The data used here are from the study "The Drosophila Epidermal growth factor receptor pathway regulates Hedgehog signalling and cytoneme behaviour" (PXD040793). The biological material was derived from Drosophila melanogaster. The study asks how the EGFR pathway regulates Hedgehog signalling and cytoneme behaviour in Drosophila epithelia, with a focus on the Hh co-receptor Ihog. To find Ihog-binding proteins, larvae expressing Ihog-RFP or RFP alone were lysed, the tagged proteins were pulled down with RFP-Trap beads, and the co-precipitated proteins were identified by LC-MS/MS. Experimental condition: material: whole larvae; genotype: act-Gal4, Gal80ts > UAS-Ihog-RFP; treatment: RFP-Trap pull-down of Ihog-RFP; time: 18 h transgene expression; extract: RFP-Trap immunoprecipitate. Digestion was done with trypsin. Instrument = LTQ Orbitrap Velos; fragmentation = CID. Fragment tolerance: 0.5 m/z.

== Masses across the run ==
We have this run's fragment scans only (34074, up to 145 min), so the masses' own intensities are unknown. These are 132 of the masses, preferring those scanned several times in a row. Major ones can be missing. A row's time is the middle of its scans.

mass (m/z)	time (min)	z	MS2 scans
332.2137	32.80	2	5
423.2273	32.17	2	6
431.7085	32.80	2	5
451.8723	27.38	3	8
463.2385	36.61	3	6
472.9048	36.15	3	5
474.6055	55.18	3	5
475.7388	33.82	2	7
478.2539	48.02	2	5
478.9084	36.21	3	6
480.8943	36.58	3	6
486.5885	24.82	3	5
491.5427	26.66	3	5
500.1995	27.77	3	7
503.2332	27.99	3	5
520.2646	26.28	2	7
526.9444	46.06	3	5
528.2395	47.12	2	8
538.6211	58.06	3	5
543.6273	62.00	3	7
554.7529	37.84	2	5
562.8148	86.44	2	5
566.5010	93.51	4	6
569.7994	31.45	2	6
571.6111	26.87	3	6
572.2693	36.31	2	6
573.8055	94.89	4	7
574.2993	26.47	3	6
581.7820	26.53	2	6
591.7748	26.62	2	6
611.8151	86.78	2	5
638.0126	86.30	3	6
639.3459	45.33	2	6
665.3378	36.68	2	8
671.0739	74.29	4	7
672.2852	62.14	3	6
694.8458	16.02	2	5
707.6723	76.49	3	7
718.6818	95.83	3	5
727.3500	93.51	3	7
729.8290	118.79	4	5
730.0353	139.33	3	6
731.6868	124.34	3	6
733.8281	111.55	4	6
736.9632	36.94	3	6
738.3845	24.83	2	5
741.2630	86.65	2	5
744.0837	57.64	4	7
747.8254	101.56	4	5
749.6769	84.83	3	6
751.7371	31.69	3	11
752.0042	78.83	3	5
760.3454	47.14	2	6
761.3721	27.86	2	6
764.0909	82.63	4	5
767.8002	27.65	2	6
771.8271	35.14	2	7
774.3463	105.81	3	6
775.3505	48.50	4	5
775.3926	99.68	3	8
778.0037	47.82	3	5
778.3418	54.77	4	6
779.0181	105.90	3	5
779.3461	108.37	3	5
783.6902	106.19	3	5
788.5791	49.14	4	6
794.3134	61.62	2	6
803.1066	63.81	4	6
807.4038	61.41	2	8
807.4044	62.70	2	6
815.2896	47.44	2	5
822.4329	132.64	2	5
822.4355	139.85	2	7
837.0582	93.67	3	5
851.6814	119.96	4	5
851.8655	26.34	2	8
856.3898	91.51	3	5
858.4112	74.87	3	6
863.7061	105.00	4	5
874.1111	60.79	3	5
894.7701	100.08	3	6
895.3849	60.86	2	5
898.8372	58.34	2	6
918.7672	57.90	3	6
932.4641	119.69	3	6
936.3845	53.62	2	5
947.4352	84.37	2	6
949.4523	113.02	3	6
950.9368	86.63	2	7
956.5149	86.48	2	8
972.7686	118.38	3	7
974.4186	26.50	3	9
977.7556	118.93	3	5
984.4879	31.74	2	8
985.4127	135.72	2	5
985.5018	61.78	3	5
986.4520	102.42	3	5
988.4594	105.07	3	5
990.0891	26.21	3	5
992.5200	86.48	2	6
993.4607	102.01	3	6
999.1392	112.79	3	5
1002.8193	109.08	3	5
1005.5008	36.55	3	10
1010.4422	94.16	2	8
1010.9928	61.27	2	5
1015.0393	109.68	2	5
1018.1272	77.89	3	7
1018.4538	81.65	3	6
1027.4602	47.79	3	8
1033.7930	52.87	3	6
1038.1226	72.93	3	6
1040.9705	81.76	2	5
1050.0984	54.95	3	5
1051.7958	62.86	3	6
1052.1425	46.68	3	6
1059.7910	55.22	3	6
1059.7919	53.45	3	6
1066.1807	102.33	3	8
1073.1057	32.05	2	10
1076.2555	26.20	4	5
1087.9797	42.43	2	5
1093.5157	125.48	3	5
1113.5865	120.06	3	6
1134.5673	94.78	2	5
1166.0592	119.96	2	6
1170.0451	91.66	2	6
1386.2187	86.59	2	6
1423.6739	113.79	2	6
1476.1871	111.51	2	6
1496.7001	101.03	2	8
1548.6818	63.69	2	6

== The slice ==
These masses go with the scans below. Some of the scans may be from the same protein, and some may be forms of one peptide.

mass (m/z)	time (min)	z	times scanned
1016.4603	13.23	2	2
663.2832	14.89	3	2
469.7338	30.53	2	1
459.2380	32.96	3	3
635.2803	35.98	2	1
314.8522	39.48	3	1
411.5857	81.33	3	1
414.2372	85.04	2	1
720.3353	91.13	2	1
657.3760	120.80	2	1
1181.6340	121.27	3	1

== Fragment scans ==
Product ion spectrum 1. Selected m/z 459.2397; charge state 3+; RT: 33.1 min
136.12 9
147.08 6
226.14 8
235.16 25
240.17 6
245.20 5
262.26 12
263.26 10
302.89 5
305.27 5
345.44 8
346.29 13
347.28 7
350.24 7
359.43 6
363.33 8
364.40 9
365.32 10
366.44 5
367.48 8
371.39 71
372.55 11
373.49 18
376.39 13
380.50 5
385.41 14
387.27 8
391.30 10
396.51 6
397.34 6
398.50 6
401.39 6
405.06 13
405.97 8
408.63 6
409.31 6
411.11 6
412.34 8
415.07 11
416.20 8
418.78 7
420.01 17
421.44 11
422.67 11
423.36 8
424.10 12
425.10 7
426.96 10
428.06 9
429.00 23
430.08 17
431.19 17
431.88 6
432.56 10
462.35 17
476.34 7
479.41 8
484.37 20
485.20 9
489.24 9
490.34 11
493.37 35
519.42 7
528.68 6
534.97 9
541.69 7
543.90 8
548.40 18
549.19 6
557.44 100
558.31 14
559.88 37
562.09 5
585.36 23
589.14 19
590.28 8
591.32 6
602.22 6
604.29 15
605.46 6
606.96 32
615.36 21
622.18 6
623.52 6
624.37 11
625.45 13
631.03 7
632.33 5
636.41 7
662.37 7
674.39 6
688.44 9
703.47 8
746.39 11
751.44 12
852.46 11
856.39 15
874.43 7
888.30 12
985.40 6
Putative IDs: {"YVKPHFNVEDK": "99%"}
Protein: Bleomycin hydrolase (Dmel\CG1440, X2JEJ0)
Annotation: 136.12 -> immonium Y, 147.08 -> y1+, 235.16 -> a2+, 262.26 -> y2+, 302.89 -> y5++, 363.33 -> a3+, 376.39 -> y6++, 391.30 -> b3+ or y3+, 484.37 -> b8-H2O++ or y8-H2O++, 490.34 -> y4+, 493.37 -> y8++ or b8++, 557.44 -> y9++, 604.29 -> y5+, 605.46 -> y5+ isotope, 606.96 -> y10++, 615.36 -> b10++, 625.45 -> b5+, 751.44 -> y6+, 888.30 -> y7+

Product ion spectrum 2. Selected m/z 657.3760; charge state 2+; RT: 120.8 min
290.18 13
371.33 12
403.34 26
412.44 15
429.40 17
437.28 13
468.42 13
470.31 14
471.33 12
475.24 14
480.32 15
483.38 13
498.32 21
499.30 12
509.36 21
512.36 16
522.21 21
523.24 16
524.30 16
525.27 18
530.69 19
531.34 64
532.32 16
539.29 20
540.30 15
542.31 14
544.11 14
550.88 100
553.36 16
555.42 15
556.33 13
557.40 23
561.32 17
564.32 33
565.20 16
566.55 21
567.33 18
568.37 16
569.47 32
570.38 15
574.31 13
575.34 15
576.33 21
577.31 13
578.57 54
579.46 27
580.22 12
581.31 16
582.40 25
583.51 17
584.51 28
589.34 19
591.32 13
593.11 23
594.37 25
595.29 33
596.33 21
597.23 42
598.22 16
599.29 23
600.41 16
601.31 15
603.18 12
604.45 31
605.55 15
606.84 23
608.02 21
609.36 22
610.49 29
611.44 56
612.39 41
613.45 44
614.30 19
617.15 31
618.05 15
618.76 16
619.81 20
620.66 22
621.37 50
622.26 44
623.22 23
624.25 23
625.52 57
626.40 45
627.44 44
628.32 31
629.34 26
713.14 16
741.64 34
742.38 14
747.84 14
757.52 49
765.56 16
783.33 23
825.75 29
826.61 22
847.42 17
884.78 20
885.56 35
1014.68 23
Putative IDs: {"SVLEQLLQIDR": "99%"}
Protein: Probable cytochrome P450 12c1, mitochondrial (Cyp12c1, Q9VVR9)
Annotation: 290.18 -> y2+, 403.34 -> y3+, 429.40 -> b4+, 531.34 -> y4+, 532.32 -> y4+ isotope, 539.29 -> b5-H2O+, 557.40 -> b5+, 564.32 -> y9++, 757.52 -> y6+, 765.56 -> b7-H2O+, 885.56 -> y7+, 1014.68 -> y8+

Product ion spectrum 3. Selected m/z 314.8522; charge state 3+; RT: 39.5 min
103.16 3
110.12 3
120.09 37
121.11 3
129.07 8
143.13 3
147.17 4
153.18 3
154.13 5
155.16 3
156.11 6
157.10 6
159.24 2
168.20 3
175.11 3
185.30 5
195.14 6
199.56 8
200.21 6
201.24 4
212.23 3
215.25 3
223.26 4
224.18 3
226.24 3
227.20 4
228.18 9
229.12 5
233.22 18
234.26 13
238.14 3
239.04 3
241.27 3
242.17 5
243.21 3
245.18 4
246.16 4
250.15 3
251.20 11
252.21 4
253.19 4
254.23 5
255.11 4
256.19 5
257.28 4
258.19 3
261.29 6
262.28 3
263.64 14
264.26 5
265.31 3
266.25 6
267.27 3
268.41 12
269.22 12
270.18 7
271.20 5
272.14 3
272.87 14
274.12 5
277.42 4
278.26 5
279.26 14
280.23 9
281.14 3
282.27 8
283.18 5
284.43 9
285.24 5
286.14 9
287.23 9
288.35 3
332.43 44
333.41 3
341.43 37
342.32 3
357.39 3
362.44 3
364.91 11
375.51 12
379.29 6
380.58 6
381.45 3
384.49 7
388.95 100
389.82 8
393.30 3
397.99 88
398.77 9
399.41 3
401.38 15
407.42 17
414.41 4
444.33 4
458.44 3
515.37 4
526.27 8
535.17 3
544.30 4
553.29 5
Putative IDs: {"KLRHEMK at M+1": "65%", "anything else": "35%"}
Protein: ADAM 17-like protease (Tace, Q9VAC5), if the peptide is right
Annotation: 268.41 -> b4++, 272.87 -> y4++, 407.42 -> y3+ or y6++

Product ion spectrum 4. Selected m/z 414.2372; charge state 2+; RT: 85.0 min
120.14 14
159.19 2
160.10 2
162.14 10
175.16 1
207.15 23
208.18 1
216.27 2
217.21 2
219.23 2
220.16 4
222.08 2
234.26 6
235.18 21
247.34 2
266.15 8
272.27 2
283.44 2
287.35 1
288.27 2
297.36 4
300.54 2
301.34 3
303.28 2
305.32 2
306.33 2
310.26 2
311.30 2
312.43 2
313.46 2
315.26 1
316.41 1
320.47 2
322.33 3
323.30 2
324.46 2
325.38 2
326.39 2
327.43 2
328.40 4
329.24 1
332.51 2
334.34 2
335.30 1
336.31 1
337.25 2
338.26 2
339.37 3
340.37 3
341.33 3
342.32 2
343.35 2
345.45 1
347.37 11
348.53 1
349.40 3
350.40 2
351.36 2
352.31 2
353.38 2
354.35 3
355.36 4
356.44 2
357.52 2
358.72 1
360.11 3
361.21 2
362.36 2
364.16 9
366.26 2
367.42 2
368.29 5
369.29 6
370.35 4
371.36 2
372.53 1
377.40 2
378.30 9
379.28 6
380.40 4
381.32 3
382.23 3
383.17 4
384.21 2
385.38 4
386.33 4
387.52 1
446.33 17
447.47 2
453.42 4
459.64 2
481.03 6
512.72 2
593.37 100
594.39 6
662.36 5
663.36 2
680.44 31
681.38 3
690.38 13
Putative IDs: {"FSFVISK": "99%"}
Protein: Enoyl-CoA delta isomerase 1, mitochondrial (CG4592, Q6NN20)
Annotation: 207.15 -> a2+, 234.26 -> y2+, 235.18 -> b2+, 347.37 -> y3+, 364.16 -> b3-H2O+, 382.23 -> b3+, 446.33 -> y4+, 447.47 -> y4+ isotope, 593.37 -> y5+, 594.39 -> b5+, 680.44 -> y6+

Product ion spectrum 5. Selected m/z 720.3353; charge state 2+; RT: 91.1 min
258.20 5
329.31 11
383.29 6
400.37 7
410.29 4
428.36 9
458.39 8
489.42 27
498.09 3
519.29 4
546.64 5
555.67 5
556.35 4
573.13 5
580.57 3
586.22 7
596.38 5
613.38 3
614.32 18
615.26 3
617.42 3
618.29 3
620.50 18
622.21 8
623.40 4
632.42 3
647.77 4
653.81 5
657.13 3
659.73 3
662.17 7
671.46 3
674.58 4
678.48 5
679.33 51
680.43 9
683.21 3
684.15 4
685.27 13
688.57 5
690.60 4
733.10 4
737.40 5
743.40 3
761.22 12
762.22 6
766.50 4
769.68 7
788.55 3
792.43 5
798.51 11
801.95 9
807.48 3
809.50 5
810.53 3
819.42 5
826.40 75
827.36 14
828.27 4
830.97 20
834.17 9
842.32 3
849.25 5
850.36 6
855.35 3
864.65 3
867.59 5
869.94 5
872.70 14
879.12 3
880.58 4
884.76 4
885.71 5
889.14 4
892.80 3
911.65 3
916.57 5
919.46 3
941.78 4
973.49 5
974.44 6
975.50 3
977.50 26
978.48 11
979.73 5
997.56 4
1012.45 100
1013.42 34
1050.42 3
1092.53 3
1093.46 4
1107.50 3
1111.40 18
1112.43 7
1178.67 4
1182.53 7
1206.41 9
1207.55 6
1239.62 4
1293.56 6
Putative IDs: {"AGEAVWFGC[Carbamidomethyl]EVSK": "99%"}
Protein: Bleomycin hydrolase (Dmel\CG1440, X2JEJ0)
Annotation: 258.20 -> b3+, 329.31 -> b4+, 410.29 -> b5-H2O+, 428.36 -> b5+, 596.38 -> b6-H2O+, 614.32 -> b6+, 615.26 -> b6+ isotope, 622.21 -> y5+, 623.40 -> y5+ isotope, 679.33 -> y6+, 680.43 -> y6+ isotope, 685.27 -> y12++, 743.40 -> b7-H2O+, 761.22 -> b7+, 762.22 -> b7+ isotope, 826.40 -> y7+, 827.36 -> y7+ isotope, 1012.45 -> y8+, 1013.42 -> y8+ isotope, 1093.46 -> y9-H2O+, 1107.50 -> b10+, 1111.40 -> y9+, 1112.43 -> y9+ isotope, 1182.53 -> y10+, 1206.41 -> b11+, 1207.55 -> b11+ isotope

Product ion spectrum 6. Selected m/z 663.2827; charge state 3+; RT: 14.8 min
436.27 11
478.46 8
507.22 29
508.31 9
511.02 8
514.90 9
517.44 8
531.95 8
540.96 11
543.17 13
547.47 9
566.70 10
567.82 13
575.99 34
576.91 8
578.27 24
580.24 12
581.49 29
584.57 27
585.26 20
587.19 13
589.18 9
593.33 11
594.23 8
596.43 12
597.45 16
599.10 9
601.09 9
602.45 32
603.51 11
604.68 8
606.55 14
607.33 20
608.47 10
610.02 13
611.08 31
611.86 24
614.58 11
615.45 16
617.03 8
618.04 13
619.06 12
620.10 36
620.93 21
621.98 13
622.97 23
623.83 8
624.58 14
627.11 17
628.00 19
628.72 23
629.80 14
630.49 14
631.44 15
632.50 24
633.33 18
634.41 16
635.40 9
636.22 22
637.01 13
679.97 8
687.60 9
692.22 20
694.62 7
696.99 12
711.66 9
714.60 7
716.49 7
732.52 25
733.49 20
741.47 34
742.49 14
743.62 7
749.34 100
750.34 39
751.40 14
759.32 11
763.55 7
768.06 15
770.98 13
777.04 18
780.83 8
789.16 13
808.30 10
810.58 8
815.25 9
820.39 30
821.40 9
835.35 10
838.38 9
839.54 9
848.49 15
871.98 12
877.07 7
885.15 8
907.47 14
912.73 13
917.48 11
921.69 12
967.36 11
Putative IDs: {"KYDAEGSSENSAGNAAC[Carbamidomethyl]EK": "99%"}
Protein: AT07585p (cg12493, Q9VZ88)
Annotation: 436.27 -> y3+, 507.22 -> y4+, 508.31 -> y4+ isotope, 575.99 -> y11++, 578.27 -> y5+, 607.33 -> b5+, 608.47 -> b5+ isotope, 620.10 -> b12++, 741.47 -> b15++, 749.34 -> y7+, 750.34 -> y7+ isotope, 777.04 -> b16++, 820.39 -> y8+, 821.40 -> y8+ isotope, 838.38 -> b8+, 907.47 -> y9+, 967.36 -> b9+

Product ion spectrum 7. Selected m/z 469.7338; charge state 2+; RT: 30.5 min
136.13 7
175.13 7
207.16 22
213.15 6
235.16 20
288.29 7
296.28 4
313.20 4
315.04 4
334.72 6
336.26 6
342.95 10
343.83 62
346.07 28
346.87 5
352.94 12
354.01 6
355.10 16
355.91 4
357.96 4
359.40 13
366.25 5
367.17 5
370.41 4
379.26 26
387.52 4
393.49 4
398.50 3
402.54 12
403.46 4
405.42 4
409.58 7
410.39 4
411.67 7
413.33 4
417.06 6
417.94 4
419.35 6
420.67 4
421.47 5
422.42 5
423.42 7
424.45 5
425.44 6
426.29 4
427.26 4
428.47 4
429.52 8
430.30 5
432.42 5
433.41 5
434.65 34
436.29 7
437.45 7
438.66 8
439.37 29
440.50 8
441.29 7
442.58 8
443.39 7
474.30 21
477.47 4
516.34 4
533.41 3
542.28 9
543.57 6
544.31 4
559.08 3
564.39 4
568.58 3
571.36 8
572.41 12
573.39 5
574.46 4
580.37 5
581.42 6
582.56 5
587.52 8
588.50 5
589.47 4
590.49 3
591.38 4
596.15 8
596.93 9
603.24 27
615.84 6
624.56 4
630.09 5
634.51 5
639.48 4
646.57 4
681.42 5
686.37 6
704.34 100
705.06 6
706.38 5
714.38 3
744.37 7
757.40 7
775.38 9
Putative IDs: {"YATEDALR": "99%"}
Protein: Ubiquitin-conjugating enzyme E2 H (UbcE2H, Q7JW03)
Annotation: 175.13 -> y1+, 207.16 -> a2+, 235.16 -> b2+, 288.29 -> y2+, 336.26 -> b3+, 343.83 -> y6-H2O++, 352.94 -> y6++, 359.40 -> y3+, 379.26 -> y7-H2O++, 474.30 -> y4+, 603.24 -> y5+, 686.37 -> y6-H2O+, 704.34 -> y6+, 757.40 -> y7-H2O+, 775.38 -> y7+

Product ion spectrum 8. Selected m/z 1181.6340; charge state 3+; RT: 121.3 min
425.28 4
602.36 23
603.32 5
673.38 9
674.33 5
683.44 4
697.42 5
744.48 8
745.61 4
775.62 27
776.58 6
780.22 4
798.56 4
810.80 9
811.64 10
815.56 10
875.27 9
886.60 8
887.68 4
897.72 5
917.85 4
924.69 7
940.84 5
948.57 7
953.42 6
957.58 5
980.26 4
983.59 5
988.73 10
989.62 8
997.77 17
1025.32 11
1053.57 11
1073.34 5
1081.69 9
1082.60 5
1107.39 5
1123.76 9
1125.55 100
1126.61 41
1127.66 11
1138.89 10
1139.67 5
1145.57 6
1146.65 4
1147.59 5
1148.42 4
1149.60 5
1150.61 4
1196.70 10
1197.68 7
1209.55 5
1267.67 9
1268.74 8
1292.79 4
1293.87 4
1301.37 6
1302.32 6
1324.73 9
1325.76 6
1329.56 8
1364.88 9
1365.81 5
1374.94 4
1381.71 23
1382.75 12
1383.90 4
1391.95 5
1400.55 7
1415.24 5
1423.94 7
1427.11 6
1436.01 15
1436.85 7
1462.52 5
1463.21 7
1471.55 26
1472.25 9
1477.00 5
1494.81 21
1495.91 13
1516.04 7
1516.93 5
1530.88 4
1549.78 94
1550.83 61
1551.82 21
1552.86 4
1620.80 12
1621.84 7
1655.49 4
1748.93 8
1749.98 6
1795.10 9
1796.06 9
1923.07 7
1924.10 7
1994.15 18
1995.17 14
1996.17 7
Putative IDs: {"ALEGINVKDLITNIGSGVGAAPAGGAAPAAAAAAPAAESK": "99%"}
Protein: Large ribosomal subunit protein P1 (RpLP1, P08570)
Annotation: 602.36 -> y6+, 603.32 -> y6+ isotope, 673.38 -> y7+, 674.33 -> y7+ isotope, 697.42 -> b7+, 744.48 -> y8+, 745.61 -> y8+ isotope, 775.62 -> y19++, 810.80 -> y20++, 815.56 -> y9+, 875.27 -> y22++, 924.69 -> y23++, 957.58 -> y11+, 988.73 -> b21-H2O++, 997.77 -> b21++, 1025.32 -> y26++, 1053.57 -> b10+, 1081.69 -> y27++ or b23++, 1125.55 -> y13+, 1126.61 -> y13+ isotope, 1138.89 -> b25++ or y28++, 1149.60 -> b11-NH3+, 1150.61 -> b11-NH3+ isotope, 1196.70 -> y14+, 1197.68 -> y14+ isotope, 1209.55 -> b27++, 1267.67 -> y15+ or b12+, 1324.73 -> y16+, 1325.76 -> y16+ isotope, 1364.88 -> b31++, 1381.71 -> y17+ or b13+, 1423.94 -> y33++, 1436.01 -> b33++, 1471.55 -> b34++, 1494.81 -> b14+, 1495.91 -> b14+ isotope, 1549.78 -> y19+, 1550.83 -> y19+ isotope, 1620.80 -> y20+, 1655.49 -> b38++, 1748.93 -> y22+, 1749.98 -> y22+ isotope, 1795.10 -> b18+, 1796.06 -> b18+ isotope, 1923.07 -> b20+, 1924.10 -> b20+ isotope, 1994.15 -> b21+, 1995.17 -> b21+ isotope

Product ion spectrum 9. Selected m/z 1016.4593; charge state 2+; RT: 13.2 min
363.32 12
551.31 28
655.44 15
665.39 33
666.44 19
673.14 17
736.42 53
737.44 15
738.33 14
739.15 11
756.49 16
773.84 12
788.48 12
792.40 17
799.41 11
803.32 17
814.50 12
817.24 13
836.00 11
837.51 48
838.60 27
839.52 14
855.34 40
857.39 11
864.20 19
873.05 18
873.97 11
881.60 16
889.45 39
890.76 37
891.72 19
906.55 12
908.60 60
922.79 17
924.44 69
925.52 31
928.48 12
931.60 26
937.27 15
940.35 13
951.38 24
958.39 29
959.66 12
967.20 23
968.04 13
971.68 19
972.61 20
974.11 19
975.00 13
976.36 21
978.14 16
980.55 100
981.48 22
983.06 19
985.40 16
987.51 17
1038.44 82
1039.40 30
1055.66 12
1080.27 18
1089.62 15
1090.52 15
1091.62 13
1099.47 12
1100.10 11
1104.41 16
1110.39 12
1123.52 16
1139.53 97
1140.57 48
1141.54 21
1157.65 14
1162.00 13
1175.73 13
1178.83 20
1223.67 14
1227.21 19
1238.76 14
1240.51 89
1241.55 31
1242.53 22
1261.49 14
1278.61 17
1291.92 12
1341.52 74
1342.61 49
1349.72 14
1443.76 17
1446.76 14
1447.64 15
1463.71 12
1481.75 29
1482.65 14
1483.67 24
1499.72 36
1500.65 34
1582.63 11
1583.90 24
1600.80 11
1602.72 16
Putative IDs: {"SEAGSTGTTTTNSTANSTTSR": "99%"}
Protein: NuA4 complex subunit EAF3 homolog (MRG15, Q9Y0I1)
Annotation: 363.32 -> y3+, 551.31 -> y5+, 665.39 -> y6+, 666.44 -> y6+ isotope, 736.42 -> y7+, 737.44 -> y7+ isotope, 792.40 -> b9+, 837.51 -> y8+, 838.60 -> y8+ isotope, 873.05 -> y18++, 908.60 -> y19++, 924.44 -> y9+, 925.52 -> y9+ isotope, 976.36 -> b11-H2O+, 1038.44 -> y10+, 1039.40 -> y10+ isotope, 1139.53 -> y11+, 1140.57 -> y11+ isotope, 1240.51 -> y12+, 1241.55 -> y12+ isotope, 1278.61 -> b14-H2O+, 1341.52 -> y13+, 1342.61 -> y13+ isotope, 1463.71 -> b16-H2O+, 1481.75 -> b16+ or y15-H2O+, 1499.72 -> y15+, 1500.65 -> y15+ isotope, 1600.80 -> y16+

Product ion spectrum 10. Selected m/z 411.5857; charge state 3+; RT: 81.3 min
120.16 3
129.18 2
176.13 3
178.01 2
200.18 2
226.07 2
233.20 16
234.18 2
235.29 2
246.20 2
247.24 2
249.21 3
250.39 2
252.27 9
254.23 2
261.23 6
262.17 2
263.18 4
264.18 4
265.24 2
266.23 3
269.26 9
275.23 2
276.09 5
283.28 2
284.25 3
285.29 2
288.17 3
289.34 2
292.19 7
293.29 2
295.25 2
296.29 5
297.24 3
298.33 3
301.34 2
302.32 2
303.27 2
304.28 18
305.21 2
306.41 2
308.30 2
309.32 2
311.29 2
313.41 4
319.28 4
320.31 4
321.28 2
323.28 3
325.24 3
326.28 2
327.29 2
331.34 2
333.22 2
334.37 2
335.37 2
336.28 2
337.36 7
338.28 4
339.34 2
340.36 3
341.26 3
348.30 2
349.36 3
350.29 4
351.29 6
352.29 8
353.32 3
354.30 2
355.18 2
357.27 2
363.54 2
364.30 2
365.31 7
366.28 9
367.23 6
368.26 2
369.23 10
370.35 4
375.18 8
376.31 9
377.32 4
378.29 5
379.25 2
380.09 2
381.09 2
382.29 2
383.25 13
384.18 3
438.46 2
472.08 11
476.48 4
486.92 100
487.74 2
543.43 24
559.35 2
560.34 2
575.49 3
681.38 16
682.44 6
Putative IDs: {"FLYKPNIPLK": "95%"}
Protein: Probable cytochrome P450 12c1, mitochondrial (Cyp12c1, Q9VVR9)
Annotation: 233.20 -> a2+, 261.23 -> b2+, 357.27 -> y3+, 486.92 -> y8++, 543.43 -> y9++, 681.38 -> y6+, 682.44 -> y6+ isotope

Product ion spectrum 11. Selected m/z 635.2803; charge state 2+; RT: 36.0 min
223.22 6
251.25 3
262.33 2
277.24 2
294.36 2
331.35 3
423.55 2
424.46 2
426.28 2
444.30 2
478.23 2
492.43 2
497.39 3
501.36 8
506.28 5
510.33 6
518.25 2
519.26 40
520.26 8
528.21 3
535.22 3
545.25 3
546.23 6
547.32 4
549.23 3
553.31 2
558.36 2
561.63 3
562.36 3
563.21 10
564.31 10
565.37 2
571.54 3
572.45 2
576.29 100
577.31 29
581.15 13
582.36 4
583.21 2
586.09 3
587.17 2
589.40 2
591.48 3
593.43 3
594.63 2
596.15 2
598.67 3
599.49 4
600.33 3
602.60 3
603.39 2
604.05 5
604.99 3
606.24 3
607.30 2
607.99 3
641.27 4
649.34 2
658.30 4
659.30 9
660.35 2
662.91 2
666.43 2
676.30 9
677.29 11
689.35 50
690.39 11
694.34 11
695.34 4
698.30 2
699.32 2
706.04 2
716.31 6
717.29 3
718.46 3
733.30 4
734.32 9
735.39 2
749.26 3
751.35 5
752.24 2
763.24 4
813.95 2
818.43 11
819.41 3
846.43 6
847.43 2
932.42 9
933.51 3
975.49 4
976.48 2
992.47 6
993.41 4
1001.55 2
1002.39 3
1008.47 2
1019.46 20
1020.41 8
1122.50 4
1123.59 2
Putative IDs: {"SYSNELGPC[Carbamidomethyl]SR": "99%"}
Protein: GILT-like protein 3 (GILT3, Q9VCK2)
Annotation: 223.22 -> a2+, 251.25 -> b2+, 501.36 -> y9-H2O++ or y4-H2O+, 519.26 -> y4+, 520.26 -> y4+ isotope, 563.21 -> b5-H2O+, 564.31 -> b5-NH3+, 565.37 -> b5-NH3+ isotope, 576.29 -> y5+, 577.31 -> y5+ isotope, 581.15 -> b5+, 676.30 -> b6-H2O+, 677.29 -> b6-NH3+, 689.35 -> y6+, 690.39 -> y6+ isotope, 694.34 -> b6+, 695.34 -> b6+ isotope, 733.30 -> b7-H2O+, 734.32 -> b7-NH3+, 735.39 -> b7-NH3+ isotope, 751.35 -> b7+, 752.24 -> b7+ isotope, 818.43 -> y7+, 819.41 -> y7+ isotope, 932.42 -> y8+, 933.51 -> y8+ isotope, 1008.47 -> b9+, 1019.46 -> y9+, 1020.41 -> y9+ isotope

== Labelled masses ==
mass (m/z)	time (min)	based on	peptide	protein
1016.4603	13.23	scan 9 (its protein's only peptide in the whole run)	SEAGSTGTTTTNSTANSTTSR	MRG15 (rests on one peptide)
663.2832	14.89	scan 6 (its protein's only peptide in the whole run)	KYDAEGSSENSAGNAAC[Carbamidomethyl]EK	AT07585p (Q9VZ88) (rests on one peptide)
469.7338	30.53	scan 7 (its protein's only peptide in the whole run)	YATEDALR	UbcE2H (rests on one peptide)
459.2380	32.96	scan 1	YVKPHFNVEDK	Bleomycin hydrolase (X2JEJ0)
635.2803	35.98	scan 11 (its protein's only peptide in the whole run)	SYSNELGPC[Carbamidomethyl]SR	GILT3 (rests on one peptide)
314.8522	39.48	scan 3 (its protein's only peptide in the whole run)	KLRHEMK at M+1 (uncertain)	Tace, if the peptide is right (rests on one peptide)
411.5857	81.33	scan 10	FLYKPNIPLK	Cyp12c1
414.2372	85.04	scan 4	FSFVISK	Enoyl-CoA delta isomerase 1, mitochondrial (Q6NN20)
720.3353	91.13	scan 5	AGEAVWFGC[Carbamidomethyl]EVSK	Bleomycin hydrolase (X2JEJ0)
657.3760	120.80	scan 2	SVLEQLLQIDR	Cyp12c1
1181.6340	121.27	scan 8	ALEGINVKDLITNIGSGVGAAPAGGAAPAAAAAAPAAESK	RpLP1

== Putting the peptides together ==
- Scans 1 and 5: 2 peptides of Bleomycin hydrolase (Dmel\CG1440, X2JEJ0). These scans cover residues 354-364 and 415-427 of its 551 residues.
- Scans 2 and 10: 2 peptides of Probable cytochrome P450 12c1, mitochondrial (Cyp12c1, Q9VVR9). These scans cover residues 300-310 and 507-516 of its 524 residues.